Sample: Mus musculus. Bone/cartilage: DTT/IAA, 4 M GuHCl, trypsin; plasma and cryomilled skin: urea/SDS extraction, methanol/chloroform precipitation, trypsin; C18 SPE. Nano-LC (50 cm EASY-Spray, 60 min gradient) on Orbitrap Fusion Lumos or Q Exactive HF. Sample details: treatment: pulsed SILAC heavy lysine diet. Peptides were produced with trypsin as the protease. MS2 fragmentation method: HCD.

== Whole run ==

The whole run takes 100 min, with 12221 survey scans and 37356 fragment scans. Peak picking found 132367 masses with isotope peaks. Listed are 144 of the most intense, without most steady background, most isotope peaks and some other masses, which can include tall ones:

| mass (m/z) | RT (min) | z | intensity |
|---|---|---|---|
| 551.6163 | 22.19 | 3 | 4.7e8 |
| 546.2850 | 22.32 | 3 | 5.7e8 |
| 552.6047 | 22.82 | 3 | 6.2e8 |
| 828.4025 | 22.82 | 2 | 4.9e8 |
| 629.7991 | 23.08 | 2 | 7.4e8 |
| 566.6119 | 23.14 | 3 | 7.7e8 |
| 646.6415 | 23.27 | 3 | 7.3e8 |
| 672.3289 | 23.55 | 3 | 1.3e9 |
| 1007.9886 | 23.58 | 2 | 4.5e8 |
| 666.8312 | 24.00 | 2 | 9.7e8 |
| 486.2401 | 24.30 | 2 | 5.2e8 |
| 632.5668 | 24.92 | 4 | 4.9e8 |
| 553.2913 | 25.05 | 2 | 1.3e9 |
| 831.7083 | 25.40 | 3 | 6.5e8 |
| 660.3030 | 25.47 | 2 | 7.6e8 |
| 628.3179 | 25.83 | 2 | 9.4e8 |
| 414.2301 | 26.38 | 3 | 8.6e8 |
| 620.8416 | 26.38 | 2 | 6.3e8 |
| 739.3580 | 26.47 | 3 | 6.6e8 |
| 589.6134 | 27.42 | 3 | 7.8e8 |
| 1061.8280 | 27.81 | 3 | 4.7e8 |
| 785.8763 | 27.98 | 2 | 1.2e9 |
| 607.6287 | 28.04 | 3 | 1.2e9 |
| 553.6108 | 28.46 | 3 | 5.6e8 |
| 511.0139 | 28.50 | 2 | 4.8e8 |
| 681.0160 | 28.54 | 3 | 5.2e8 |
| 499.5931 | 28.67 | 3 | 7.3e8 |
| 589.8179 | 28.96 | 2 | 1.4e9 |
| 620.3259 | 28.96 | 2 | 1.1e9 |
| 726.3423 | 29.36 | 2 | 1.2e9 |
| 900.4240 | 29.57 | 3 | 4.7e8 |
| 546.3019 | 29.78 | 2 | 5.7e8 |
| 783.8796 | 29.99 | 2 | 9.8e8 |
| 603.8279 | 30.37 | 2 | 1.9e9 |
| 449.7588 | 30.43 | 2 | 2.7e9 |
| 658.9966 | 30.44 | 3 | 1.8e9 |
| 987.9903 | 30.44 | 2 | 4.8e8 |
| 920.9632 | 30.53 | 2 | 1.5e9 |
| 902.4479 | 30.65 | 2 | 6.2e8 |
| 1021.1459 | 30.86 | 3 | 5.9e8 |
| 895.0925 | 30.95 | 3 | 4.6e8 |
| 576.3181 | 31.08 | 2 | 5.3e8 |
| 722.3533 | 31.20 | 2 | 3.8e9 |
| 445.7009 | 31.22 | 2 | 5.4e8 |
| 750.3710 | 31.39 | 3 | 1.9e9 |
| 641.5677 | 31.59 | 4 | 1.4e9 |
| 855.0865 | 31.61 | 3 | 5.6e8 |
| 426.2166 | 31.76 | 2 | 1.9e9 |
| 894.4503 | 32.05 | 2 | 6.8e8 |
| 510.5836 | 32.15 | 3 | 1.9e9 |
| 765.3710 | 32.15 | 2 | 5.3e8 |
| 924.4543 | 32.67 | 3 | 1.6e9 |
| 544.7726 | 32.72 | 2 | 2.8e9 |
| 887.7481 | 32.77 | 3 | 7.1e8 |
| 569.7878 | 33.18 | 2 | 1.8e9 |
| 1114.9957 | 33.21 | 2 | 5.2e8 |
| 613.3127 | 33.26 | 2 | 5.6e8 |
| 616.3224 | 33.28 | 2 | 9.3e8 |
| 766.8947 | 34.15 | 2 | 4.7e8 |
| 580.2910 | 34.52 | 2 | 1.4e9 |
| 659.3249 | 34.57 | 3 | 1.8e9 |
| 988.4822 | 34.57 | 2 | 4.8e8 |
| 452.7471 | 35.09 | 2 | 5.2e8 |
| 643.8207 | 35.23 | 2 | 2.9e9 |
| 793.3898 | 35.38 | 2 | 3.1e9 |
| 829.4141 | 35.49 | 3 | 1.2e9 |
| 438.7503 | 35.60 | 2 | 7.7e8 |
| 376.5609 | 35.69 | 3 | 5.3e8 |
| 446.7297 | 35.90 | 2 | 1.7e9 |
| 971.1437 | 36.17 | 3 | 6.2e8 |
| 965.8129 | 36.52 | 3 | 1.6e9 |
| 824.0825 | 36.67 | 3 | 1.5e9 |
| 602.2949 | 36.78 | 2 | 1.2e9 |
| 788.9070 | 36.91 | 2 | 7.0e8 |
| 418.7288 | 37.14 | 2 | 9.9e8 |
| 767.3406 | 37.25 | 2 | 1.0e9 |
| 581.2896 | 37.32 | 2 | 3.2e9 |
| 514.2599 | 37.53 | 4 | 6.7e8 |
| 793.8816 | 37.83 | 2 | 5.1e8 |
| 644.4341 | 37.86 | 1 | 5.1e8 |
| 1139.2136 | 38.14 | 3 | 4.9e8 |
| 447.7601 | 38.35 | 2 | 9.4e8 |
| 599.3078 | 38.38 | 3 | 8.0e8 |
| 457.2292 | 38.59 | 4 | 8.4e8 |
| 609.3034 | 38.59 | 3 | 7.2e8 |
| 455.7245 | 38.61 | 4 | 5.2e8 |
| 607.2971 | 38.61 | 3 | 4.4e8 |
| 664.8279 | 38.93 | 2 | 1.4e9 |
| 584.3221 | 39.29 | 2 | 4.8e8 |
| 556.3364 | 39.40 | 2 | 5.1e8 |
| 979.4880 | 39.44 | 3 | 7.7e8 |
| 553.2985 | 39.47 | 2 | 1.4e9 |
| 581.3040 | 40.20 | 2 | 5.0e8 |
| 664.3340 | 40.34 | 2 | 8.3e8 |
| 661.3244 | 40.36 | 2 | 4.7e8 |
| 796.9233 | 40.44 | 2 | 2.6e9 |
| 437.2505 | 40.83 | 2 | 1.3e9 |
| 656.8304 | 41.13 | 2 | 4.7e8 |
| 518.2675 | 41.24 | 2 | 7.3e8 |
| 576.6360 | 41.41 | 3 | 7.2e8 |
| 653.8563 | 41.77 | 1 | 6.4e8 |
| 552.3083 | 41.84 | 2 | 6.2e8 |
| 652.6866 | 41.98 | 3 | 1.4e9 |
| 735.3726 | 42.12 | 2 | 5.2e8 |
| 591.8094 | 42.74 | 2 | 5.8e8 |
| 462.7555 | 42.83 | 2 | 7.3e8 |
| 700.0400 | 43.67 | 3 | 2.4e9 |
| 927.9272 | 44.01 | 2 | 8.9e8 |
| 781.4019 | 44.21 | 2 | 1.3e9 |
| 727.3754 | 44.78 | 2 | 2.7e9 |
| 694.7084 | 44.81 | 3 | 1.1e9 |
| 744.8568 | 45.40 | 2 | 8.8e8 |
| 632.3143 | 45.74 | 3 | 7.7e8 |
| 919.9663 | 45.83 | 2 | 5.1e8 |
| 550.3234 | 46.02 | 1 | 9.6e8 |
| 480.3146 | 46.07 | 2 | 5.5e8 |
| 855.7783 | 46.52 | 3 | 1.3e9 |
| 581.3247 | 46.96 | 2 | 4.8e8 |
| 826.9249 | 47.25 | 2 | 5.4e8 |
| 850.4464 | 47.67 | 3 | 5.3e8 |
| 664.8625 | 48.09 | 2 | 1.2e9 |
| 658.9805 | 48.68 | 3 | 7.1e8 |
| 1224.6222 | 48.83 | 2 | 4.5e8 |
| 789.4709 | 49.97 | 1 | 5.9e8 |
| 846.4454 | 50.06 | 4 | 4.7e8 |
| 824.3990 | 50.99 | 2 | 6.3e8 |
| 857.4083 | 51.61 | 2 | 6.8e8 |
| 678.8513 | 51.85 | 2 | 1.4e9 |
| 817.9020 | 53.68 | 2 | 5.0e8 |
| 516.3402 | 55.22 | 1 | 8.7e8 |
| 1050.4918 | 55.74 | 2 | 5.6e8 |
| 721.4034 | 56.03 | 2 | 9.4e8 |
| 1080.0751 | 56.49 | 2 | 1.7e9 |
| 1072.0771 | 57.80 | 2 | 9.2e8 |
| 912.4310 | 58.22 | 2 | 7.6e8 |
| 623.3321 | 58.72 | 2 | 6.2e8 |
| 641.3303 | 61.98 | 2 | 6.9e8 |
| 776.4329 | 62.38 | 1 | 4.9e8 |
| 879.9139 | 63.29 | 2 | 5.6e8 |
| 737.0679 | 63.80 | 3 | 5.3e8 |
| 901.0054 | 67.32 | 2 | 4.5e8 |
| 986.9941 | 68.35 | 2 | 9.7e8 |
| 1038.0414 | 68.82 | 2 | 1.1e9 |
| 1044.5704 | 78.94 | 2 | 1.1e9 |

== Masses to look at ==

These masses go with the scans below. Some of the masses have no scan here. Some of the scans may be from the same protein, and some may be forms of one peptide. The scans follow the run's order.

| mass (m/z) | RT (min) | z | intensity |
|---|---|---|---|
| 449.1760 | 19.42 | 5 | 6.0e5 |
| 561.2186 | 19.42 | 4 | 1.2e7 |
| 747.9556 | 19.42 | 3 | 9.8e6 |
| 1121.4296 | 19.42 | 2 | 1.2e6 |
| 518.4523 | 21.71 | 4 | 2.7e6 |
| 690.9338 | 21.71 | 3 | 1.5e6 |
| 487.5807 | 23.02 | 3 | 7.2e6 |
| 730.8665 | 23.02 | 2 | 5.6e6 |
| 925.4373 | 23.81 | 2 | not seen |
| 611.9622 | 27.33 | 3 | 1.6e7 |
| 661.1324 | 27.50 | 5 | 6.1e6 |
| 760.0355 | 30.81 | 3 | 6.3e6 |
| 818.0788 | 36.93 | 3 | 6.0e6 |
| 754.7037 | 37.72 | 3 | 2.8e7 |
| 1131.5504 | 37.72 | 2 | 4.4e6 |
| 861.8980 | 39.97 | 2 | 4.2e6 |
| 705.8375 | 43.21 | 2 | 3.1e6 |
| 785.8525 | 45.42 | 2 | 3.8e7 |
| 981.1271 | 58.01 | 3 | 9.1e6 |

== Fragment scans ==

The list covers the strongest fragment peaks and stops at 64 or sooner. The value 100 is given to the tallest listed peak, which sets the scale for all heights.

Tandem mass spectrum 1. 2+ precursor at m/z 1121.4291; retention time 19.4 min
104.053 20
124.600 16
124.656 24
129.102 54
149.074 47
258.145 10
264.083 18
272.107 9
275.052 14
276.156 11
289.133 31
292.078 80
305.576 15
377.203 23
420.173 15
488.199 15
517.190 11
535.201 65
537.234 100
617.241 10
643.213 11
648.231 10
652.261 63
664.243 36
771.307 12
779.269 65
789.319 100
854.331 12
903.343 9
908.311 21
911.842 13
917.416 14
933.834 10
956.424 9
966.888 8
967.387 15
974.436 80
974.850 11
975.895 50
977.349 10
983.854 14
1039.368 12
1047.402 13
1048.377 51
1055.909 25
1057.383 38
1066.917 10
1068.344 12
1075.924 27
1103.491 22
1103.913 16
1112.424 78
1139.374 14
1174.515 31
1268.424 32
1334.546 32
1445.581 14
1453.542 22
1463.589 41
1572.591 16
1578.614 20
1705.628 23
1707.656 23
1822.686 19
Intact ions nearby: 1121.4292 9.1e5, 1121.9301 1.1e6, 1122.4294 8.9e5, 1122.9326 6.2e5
Putative IDs:
#1 MC(cam)KDEDEC(cam)AEGKHDC(cam)TEK (prob. 99%)
From: Fibrillin-1 (Fbn1, Q61554)
Peaks accounted for:
immonium M 104.05
y(1)-H2O 129.10
y(2)-H2O 258.15
a(2) 264.08
y(2) 276.16
C(cam)K internal 289.13
b(2) 292.08
y(3) 377.20
b(3) 420.17
KDED internal 488.20
b(4)-H2O 517.19
b(4) 535.20
y(4) 537.23
y(5) 652.26
b(5) 664.24
y(6)-H2O 771.31
b(6) 779.27
y(6) 789.32
y(14)++ 854.33
b(7) 908.31
y(15)++ 911.84
y(7) 917.42
y(8)-H2O 956.42
y(16)-H2O++ 966.89
y(16)-NH3++ 967.39
y(8) 974.44
b(16)-H2O++ 974.85
y(16)++ 975.90
b(16)++ 983.85
b(17)-H2O++ 1039.37
y(17)-NH3++ 1047.40
b(17)++ 1048.38
y(17)++ 1055.91
b(8) 1068.34
prec-H2O++ 1112.42
b(9) 1139.37
y(10) 1174.52
b(10) 1268.42
y(11) 1334.55
y(12)-H2O 1445.58
b(12) 1453.54
y(12) 1463.59
b(13)-H2O 1572.59
y(13) 1578.61
b(14) 1705.63
y(14) 1707.66
y(15) 1822.69

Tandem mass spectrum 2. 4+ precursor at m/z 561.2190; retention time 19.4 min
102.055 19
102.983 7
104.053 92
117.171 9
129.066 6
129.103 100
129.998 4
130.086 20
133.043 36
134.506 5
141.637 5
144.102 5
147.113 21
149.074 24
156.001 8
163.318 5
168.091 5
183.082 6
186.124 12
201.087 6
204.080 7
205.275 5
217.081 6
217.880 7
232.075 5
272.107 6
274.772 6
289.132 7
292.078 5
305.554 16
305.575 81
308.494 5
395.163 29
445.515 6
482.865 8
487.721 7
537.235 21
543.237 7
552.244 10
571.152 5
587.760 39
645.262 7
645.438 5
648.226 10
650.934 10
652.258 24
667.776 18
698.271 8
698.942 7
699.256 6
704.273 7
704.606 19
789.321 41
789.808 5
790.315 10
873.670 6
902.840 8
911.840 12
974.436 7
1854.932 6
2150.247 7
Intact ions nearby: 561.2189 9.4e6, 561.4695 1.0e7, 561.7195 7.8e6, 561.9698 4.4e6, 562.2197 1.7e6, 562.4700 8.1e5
Same neutral mass as scan 1, in a different charge state and at about the same time. Recurring here: that scan's b(2), y(4), y(5), y(6), y(8) and y(15)++.
Putative IDs:
#1 MC(cam)KDEDEC(cam)AEGKHDC(cam)TEK (prob. 99%)
From: Fibrillin-1 (Fbn1, Q61554)
Peaks accounted for:
immonium E 102.06
immonium M 104.05
y(1)-H2O 129.10
y(1)-NH3 130.09
immonium C(cam) 133.04
y(1) 147.11
GK internal 186.12
AE internal 201.09
C(cam)A-CO internal 204.08
C(cam)A internal 232.08
C(cam)K internal 289.13
b(2) 292.08
y(6)++ 395.16
y(11)+++ 445.52
y(8)++ 487.72
y(4) 537.24
y(9)-H2O++ 543.24
y(9)++ 552.24
y(10)++ 587.76
y(16)+++ 650.93
y(5) 652.26
y(11)++ 667.78
b(17)+++ 699.26
y(17)+++ 704.27
y(6) 789.32
y(13)++ 789.81
y(13)++ iso1 790.32
y(15)-H2O++ 902.84
y(15)++ 911.84
y(8) 974.44

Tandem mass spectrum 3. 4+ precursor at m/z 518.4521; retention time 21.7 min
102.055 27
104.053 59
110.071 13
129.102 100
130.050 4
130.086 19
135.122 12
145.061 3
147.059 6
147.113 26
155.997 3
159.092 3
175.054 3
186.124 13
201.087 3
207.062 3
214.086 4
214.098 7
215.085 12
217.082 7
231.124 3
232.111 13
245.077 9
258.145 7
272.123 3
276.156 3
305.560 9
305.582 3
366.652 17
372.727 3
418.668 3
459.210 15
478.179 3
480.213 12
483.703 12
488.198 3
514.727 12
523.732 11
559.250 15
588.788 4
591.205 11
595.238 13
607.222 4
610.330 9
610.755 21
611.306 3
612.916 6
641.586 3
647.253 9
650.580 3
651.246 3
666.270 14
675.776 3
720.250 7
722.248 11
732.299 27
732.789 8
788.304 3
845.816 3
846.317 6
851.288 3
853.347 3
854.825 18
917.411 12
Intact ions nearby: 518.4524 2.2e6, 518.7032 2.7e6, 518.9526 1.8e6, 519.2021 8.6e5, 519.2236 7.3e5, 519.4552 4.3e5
Putative IDs:
#1 MCKDEDECAEGKHDCTEK (prob. 99%)
From: Fibrillin-1 (Fbn1, Q61554)
Peaks accounted for:
immonium E 102.06
immonium M 104.05
immonium H 110.07
y(1)-H2O 129.10
y(1)-NH3 130.09
CA-CO internal 147.06
y(1) 147.11
CA internal 175.05
GK internal 186.12
AE internal 201.09
a(2) 207.06
DE-CO internal 217.08
CK internal 232.11
DE internal 245.08
y(2)-H2O 258.15
y(2) 276.16
y(6)++ 366.65
y(8)++ 459.21
b(4) 478.18
y(4) 480.21
KDED internal 488.20
y(9)-H2O++ 514.73
y(9)++ 523.73
y(10)++ 559.25
y(5) 595.24
b(5) 607.22
y(11)++ 610.76
y(16)+++ 612.92
y(17)+++ 647.25
y(12)-H2O++ 666.27
b(6) 722.25
y(6) 732.30
y(13)++ 732.79
y(14)-H2O++ 788.30
y(15)-H2O++ 845.82
y(15)-NH3++ 846.32
b(7) 851.29
y(15)++ 854.83
y(8) 917.41

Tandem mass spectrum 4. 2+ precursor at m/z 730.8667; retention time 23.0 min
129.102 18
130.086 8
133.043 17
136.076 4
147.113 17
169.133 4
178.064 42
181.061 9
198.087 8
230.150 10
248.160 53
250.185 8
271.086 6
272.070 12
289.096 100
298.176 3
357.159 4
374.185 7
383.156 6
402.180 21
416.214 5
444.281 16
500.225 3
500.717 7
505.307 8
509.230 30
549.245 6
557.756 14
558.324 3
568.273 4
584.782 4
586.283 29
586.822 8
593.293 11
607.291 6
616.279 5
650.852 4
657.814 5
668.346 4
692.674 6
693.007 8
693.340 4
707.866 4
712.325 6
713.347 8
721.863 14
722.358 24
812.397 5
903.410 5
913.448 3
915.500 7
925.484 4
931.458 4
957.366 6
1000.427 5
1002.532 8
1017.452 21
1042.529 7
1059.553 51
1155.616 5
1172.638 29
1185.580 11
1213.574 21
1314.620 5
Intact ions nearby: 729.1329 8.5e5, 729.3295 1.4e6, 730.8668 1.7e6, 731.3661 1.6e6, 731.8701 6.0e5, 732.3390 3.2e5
Putative IDs:
#1 C(cam)QIGSSNRNPVTK (prob. 98%)
From: Fibrillin-1 (Fbn1, Q61554)
Peaks accounted for:
y(1)-H2O 129.10
y(1)-NH3 130.09
a(1) 133.04
y(1) 147.11
y(2)-H2O 230.15
y(2) 248.16
b(2)-H2O 271.09
b(2)-NH3 272.07
b(2) 289.10
PVT internal 298.18
a(3) 374.19
b(3) 402.18
y(4) 444.28
b(9)-H2O++ 500.23
b(9)-NH3++ 500.72
b(9)++ 509.23
b(10)-NH3++ 549.25
b(10)++ 557.76
y(5) 558.32
y(11)++ 586.82
b(11)++ 607.29
y(12)++ 650.85
b(12)++ 657.81
prec-H2O++ 721.86
prec-NH3++ 722.36
b(8) 903.41
y(8) 915.50
b(9)-NH3 1000.43
y(9) 1002.53
b(9) 1017.45
y(10)-NH3 1042.53
y(10) 1059.55
y(11)-NH3 1155.62
y(11) 1172.64
a(11) 1185.58
b(11) 1213.57
b(12) 1314.62

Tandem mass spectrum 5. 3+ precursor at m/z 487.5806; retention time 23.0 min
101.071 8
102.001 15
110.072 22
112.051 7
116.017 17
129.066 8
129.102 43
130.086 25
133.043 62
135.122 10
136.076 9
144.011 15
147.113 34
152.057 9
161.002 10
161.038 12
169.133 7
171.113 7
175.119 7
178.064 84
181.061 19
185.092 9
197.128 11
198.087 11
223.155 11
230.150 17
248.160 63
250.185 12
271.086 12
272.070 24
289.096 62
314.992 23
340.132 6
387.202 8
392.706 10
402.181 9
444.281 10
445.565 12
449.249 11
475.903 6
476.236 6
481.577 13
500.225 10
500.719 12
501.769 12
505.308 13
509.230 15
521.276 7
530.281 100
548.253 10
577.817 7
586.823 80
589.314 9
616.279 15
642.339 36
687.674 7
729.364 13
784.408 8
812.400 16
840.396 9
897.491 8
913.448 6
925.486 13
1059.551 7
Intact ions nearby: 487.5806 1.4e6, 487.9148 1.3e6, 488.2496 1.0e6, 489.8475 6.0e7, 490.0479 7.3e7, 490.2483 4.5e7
The same neutral mass as scan 4, in a different charge state and at about the same time. The peaks in common include scan 4's b(2), b(3), b(9)++, y(1), y(2), y(4), y(10) and y(11)++.
Putative IDs:
#1 C(cam)QIGSSNRNPVTK (prob. 99%)
From: Fibrillin-1 (Fbn1, Q61554)
Peaks accounted for:
immonium Q 101.07
y(1)-H2O 129.10
y(1)-NH3 130.09
a(1) 133.04
y(1) 147.11
PV-CO internal 169.13
IG internal 171.11
PV internal 197.13
y(2)-H2O 230.15
y(2) 248.16
b(2)-H2O 271.09
b(2)-NH3 272.07
b(2) 289.10
b(3) 402.18
y(4) 444.28
y(8)-H2O++ 449.25
prec-H2O+++ 481.58
b(9)-H2O++ 500.23
b(9)-NH3++ 500.72
y(9)++ 501.77
b(9)++ 509.23
y(10)-H2O++ 521.28
y(10)++ 530.28
y(11)-H2O++ 577.82
y(11)++ 586.82
y(12)-NH3++ 642.34
y(8)-H2O 897.49
y(10) 1059.55

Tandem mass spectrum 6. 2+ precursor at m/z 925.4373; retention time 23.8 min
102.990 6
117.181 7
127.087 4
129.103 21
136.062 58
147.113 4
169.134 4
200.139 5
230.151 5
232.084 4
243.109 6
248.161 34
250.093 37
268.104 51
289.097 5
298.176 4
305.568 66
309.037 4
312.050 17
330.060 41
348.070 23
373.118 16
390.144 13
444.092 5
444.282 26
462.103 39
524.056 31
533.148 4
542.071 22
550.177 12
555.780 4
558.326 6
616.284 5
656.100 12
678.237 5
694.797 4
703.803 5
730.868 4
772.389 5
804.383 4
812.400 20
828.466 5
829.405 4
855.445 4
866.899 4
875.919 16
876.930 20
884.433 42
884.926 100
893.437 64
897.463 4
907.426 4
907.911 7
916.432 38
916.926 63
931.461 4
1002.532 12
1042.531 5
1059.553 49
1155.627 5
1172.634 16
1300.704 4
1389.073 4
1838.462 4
Against scan 5, this peptide measures about 389.14 Da heavier. Recurring here: that scan's y(1), y(2), y(4) and y(10). Moved by the same mass, divided by the ion's charge: scan 5's b(2) to 678.24 (b(5) here), b(9)++ to 703.80 (b(12)++ here).
Putative IDs:
#1 QNM(ox)C(cam)QIGSSNRNPVTK (prob. 99%)
From: Fibrillin-1 (Fbn1, Q61554)
Peaks accounted for:
y(1)-H2O 129.10
y(1) 147.11
y(2)-H2O 230.15
b(2) 243.11
y(2) 248.16
PVT internal 298.18
b(3)-NH3 373.12
b(3) 390.14
y(4) 444.28
b(4)-NH3 533.15
b(4) 550.18
y(5) 558.33
b(5) 678.24
b(12)-H2O++ 694.80
b(12)++ 703.80
y(13)++ 730.87
y(14)-CH4SO++ 772.39
y(14)++ 804.38
y(7) 828.47
prec-CH4SO++ 893.44
prec-H2O++ 916.43
prec-NH3++ 916.93
y(9) 1002.53
y(10)-NH3 1042.53
y(10) 1059.55
y(11)-NH3 1155.63
y(11) 1172.63
y(12) 1300.70

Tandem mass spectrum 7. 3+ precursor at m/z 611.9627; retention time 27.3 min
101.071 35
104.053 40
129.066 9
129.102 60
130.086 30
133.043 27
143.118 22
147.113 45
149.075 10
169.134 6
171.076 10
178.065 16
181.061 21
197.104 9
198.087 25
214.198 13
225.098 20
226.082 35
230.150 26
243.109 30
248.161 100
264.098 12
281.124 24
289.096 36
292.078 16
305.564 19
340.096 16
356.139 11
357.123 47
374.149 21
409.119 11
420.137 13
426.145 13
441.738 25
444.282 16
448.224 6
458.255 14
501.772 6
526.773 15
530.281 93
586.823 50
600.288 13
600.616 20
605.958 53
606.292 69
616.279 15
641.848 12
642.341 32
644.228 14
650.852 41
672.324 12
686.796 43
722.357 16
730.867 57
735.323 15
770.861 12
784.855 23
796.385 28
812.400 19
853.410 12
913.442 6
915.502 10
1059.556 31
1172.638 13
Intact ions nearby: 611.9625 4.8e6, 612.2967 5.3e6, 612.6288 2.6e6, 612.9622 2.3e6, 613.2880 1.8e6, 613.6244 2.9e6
Compared with scan 6, the neutral mass is about 15.99 Da lighter. Shared peaks include that scan's b(2), y(1), y(2), y(4), y(10), y(11) and y(13)++. Shifted by that mass, divided by the ion's charge: scan 6's b(3) to 374.15, y(14)++ to 796.39.
Putative IDs:
#1 QNMC(cam)QIGSSNRNPVTK (prob. 99%)
From: Fibrillin-1 (Fbn1, Q61554)
Peaks accounted for:
a(1) 101.07
immonium M 104.05
y(1)-H2O 129.10
y(1)-NH3 130.09
immonium C(cam) 133.04
y(1) 147.11
b(2)-H2O 225.10
b(2)-NH3 226.08
y(2)-H2O 230.15
b(2) 243.11
y(2) 248.16
C(cam)Q internal 289.10
MC(cam) internal 292.08
b(3)-H2O 356.14
b(3)-NH3 357.12
b(3) 374.15
MC(cam)Q internal 420.14
y(4) 444.28
y(8)++ 458.26
y(9)++ 501.77
y(10)++ 530.28
y(11)++ 586.82
prec-H2O+++ 605.96
prec-NH3+++ 606.29
y(12)-H2O++ 641.85
y(12)-NH3++ 642.34
b(5)-H2O 644.23
y(12)++ 650.85
b(12)-H2O++ 686.80
y(13)-NH3++ 722.36
y(13)++ 730.87
b(13)-H2O++ 735.32
b(14)-H2O++ 784.86
y(14)++ 796.39
y(15)++ 853.41
y(8) 915.50
y(10) 1059.56
y(11) 1172.64

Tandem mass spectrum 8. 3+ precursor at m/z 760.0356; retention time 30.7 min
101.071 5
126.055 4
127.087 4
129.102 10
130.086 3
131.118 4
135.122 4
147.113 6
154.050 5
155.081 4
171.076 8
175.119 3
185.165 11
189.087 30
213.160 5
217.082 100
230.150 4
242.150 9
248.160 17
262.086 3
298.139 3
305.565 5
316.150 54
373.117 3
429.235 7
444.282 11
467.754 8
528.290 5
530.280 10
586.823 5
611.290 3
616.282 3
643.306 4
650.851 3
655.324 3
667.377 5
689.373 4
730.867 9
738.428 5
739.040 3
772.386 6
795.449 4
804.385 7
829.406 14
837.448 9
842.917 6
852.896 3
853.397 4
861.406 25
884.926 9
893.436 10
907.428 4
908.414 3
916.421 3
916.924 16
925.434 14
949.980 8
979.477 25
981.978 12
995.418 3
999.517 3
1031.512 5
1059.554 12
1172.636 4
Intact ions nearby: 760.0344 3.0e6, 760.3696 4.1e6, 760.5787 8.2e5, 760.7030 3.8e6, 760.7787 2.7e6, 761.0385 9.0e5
Compared with scan 6, the neutral mass is about 428.22 Da heavier. Shared peaks include scan 6's y(1), y(2), y(4), y(10), y(11), y(13)++ and y(14)++.
Putative IDs:
#1 SEVLQNM(ox)C(cam)QIGSSNRNPVTK (prob. 99%)
From: Fibrillin-1 (Fbn1, Q61554)
Peaks accounted for:
immonium Q 101.07
y(1)-H2O 129.10
y(1)-NH3 130.09
y(1) 147.11
VL-CO internal 185.17
a(2) 189.09
VL internal 213.16
b(2) 217.08
y(2)-H2O 230.15
LQ internal 242.15
y(2) 248.16
NM(ox) internal 262.09
b(3)-H2O 298.14
b(3) 316.15
b(4) 429.24
y(4) 444.28
y(10)++ 530.28
y(11)++ 586.82
y(12)++ 650.85
y(13)++ 730.87
y(14)-CH4SO++ 772.39
y(14)++ 804.39
y(15)-CH4SO++ 829.41
y(15)-NH3++ 852.90
y(15)-NH3++ iso1 853.40
y(15)++ 861.41
y(16)-CH4SO++ 893.44
y(16)-NH3++ 916.92
y(16)++ 925.43
y(17)-CH4SO++ 949.98
y(17)++ 981.98
y(18)-CH4SO++ 999.52
y(18)++ 1031.51
y(10) 1059.55
y(11) 1172.64

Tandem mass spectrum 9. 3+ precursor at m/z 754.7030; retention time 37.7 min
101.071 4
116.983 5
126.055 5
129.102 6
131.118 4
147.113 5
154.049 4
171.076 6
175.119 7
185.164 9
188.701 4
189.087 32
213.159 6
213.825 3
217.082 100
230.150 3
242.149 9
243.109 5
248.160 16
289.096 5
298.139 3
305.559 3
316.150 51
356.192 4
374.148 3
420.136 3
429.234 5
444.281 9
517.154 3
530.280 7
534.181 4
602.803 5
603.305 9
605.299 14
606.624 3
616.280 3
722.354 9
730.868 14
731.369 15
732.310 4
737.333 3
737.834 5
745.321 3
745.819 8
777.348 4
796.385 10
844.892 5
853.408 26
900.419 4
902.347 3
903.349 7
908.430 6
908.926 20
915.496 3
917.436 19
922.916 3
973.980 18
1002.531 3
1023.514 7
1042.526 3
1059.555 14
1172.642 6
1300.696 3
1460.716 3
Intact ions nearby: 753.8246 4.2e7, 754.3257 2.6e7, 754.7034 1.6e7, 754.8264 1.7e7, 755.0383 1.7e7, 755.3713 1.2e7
Against scan 8, this peptide measures about 16.00 Da lighter. Shared peaks include scan 8's b(4), y(1), y(2), y(4), y(10), y(10)++, y(11) and y(13)++. Shifted by that mass, divided by the ion's charge: scan 8's y(14)++ to 796.39, y(15)++ to 853.41, y(16)++ to 917.44, y(17)++ to 973.98, y(18)++ to 1023.51.
Putative IDs:
#1 SEVLQNMC(cam)QIGSSNRNPVTK (prob. 99%)
From: Fibrillin-1 (Fbn1, Q61554)
Peaks accounted for:
immonium Q 101.07
y(1)-H2O 129.10
y(1) 147.11
VL-CO internal 185.16
a(2) 189.09
VL internal 213.16
b(2) 217.08
y(2)-H2O 230.15
LQ internal 242.15
QN internal 243.11
y(2) 248.16
C(cam)Q internal 289.10
b(3)-H2O 298.14
b(3) 316.15
LQN internal 356.19
QNM internal 374.15
MC(cam)Q internal 420.14
b(4) 429.23
y(4) 444.28
y(10)++ 530.28
QNMC(cam) internal 534.18
y(13)-NH3++ 722.35
y(13)++ 730.87
y(13)++ iso1 731.37
y(14)++ 796.39
y(15)-NH3++ 844.89
y(15)++ 853.41
y(16)-H2O++ 908.43
y(16)-NH3++ 908.93
y(8) 915.50
y(16)++ 917.44
y(17)++ 973.98
y(9) 1002.53
y(18)++ 1023.51
y(10)-NH3 1042.53
y(10) 1059.56
y(11) 1172.64
y(12) 1300.70
y(13) 1460.72

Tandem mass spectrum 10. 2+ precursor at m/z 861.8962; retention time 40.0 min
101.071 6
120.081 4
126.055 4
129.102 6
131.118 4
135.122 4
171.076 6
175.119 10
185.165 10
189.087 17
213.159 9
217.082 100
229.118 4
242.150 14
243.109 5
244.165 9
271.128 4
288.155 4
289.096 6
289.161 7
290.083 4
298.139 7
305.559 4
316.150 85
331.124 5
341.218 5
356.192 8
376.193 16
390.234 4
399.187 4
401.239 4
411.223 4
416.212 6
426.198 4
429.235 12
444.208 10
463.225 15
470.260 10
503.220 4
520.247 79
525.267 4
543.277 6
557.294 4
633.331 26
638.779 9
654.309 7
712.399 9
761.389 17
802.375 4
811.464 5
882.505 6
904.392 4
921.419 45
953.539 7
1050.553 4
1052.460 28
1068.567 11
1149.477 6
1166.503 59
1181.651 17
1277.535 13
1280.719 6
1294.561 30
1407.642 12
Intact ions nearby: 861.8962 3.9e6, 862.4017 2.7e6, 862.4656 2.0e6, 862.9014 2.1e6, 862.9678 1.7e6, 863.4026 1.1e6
Compared with scan 9, this peptide measures about 539.31 Da lighter. The peaks in common include scan 9's b(2), b(3) and b(4). Moved by the same mass: that scan's y(8) to 376.19 (y(3) here), y(9) to 463.23 (y(4) here), y(10) to 520.25 (y(5) here), y(11) to 633.33 (y(6) here), y(12) to 761.39 (y(7) here).
Putative IDs:
#1 SEVLQNMC(cam)QIGSSNR (prob. 99%)
From: Fibrillin-1 (Fbn1, Q61554)
Peaks accounted for:
immonium Q 101.07
y(1) 175.12
VL-CO internal 185.17
a(2) 189.09
VL internal 213.16
b(2) 217.08
EV internal 229.12
LQ internal 242.15
QN internal 243.11
a(3) 288.16
C(cam)Q internal 289.10
y(2) 289.16
b(3)-H2O 298.14
b(3) 316.15
VLQ internal 341.22
LQN internal 356.19
y(3) 376.19
a(4) 401.24
b(4)-H2O 411.22
b(4) 429.24
y(4) 463.23
EVLQ internal 470.26
y(5)-NH3 503.22
y(5) 520.25
b(5) 557.29
y(6) 633.33
y(11)-H2O++ 638.78
b(6)-NH3 654.31
y(7) 761.39
b(7) 802.38
y(8)-NH3 904.39
y(8) 921.42
y(9) 1052.46
y(10)-NH3 1149.48
y(10) 1166.50
y(11)-NH3 1277.54
y(11) 1294.56
y(12) 1407.64

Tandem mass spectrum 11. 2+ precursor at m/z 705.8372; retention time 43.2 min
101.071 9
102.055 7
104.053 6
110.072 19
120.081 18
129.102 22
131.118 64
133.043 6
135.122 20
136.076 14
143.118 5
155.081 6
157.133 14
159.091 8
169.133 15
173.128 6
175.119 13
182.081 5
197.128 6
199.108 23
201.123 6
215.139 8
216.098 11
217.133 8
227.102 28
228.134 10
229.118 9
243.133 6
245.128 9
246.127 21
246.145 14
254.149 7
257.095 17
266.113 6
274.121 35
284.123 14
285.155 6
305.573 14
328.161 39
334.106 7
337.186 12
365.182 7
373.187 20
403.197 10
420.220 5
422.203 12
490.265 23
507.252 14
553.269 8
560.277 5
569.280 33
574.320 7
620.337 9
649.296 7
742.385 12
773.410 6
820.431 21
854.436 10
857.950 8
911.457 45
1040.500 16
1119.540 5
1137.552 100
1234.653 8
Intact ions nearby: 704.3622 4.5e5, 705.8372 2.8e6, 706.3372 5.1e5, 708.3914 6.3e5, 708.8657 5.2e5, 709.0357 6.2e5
Putative IDs:
#1 LC(cam)PEGFSLSSTGR (prob. 99%)
From: Fibrillin-1 (Fbn1, Q61554)
Peaks accounted for:
immonium E 102.06
immonium F 120.08
immonium C(cam) 133.04
y(1) 175.12
a(2) 246.13
PEG-H2O internal 266.11
b(2) 274.12
PEG internal 284.12
y(4)-NH3 403.20
y(4) 420.22
y(5) 507.25
y(11)-H2O++ 560.28
y(11)++ 569.28
y(6) 620.34
y(12)++ 649.30
y(8) 854.44
y(9) 911.46
y(10) 1040.50
y(11)-H2O 1119.54
y(11) 1137.55

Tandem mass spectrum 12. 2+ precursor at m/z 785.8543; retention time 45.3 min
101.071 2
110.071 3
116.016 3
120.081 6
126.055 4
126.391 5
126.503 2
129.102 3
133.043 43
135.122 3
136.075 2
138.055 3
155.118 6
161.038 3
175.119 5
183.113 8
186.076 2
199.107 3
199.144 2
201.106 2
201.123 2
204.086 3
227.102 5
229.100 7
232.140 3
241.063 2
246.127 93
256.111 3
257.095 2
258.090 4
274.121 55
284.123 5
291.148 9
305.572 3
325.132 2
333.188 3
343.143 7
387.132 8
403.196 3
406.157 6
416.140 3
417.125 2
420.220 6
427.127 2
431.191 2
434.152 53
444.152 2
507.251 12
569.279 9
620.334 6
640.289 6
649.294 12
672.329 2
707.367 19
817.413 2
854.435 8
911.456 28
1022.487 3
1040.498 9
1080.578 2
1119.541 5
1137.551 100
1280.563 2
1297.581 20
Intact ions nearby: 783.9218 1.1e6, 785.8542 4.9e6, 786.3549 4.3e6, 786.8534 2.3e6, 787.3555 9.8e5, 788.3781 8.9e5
Relative to scan 11, this peptide measures about 160.03 Da heavier. Recurring here: scan 11's y(5), y(6), y(8), y(9), y(10), y(11), y(11)++ and y(12)++. Moved by the same mass: scan 11's b(2) to 434.15 (b(3) here).
Putative IDs:
#1 C(cam)LC(cam)PEGFSLSSTGR (prob. 99%)
From: Fibrillin-1 (Fbn1, Q61554)
Peaks accounted for:
immonium F 120.08
a(1) 133.04
y(1) 175.12
SL-H2O internal 183.11
PE-CO internal 199.11
SL internal 201.12
PE internal 227.10
y(2) 232.14
a(2) 246.13
b(2)-H2O 256.11
C(cam)P internal 258.09
b(2) 274.12
PEG internal 284.12
y(3) 333.19
C(cam)PE internal 387.13
y(4)-NH3 403.20
a(3) 406.16
b(3)-H2O 416.14
y(4) 420.22
PEGF internal 431.19
b(3) 434.15
C(cam)PEG internal 444.15
y(5) 507.25
y(11)++ 569.28
y(6) 620.33
y(12)-H2O++ 640.29
y(12)++ 649.29
y(7) 707.37
y(8) 854.44
y(9) 911.46
y(10)-H2O 1022.49
y(10) 1040.50
y(11)-H2O 1119.54
y(11) 1137.55
y(12)-NH3 1280.56
y(12) 1297.58

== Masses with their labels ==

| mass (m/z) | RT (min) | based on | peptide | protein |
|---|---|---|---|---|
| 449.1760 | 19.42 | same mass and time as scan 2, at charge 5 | MC(cam)KDEDEC(cam)AEGKHDC(cam)TEK | Fbn1 |
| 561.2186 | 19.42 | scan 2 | MC(cam)KDEDEC(cam)AEGKHDC(cam)TEK | Fbn1 |
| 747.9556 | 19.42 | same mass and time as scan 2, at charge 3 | MC(cam)KDEDEC(cam)AEGKHDC(cam)TEK | Fbn1 |
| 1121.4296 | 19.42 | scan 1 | MC(cam)KDEDEC(cam)AEGKHDC(cam)TEK | Fbn1 |
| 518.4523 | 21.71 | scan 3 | MCKDEDECAEGKHDCTEK | Fbn1 |
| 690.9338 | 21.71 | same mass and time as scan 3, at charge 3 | MCKDEDECAEGKHDCTEK | Fbn1 |
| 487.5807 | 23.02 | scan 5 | C(cam)QIGSSNRNPVTK | Fbn1 |
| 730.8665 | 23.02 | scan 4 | C(cam)QIGSSNRNPVTK | Fbn1 |
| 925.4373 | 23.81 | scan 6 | QNM(ox)C(cam)QIGSSNRNPVTK | Fbn1 |
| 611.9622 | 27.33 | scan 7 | QNMC(cam)QIGSSNRNPVTK | Fbn1 |
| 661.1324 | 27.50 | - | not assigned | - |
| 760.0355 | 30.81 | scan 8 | SEVLQNM(ox)C(cam)QIGSSNRNPVTK | Fbn1 |
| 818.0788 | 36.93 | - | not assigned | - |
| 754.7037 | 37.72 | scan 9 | SEVLQNMC(cam)QIGSSNRNPVTK | Fbn1 |
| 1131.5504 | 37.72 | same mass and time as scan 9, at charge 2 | SEVLQNMC(cam)QIGSSNRNPVTK | Fbn1 |
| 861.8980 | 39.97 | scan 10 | SEVLQNMC(cam)QIGSSNR | Fbn1 |
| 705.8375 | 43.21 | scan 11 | LC(cam)PEGFSLSSTGR | Fbn1 |
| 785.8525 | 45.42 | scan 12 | C(cam)LC(cam)PEGFSLSSTGR | Fbn1 |
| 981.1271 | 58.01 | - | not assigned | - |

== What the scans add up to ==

- Scans 1, 2, 3, 4, 5, 6, 7, 8, 9, 10, 11 and 12: 7 peptides of Fibrillin-1 (Fbn1, Q61554). These scans cover residues 2040-2053, 2246-2263 and 2343-2362 of its 2873 residues.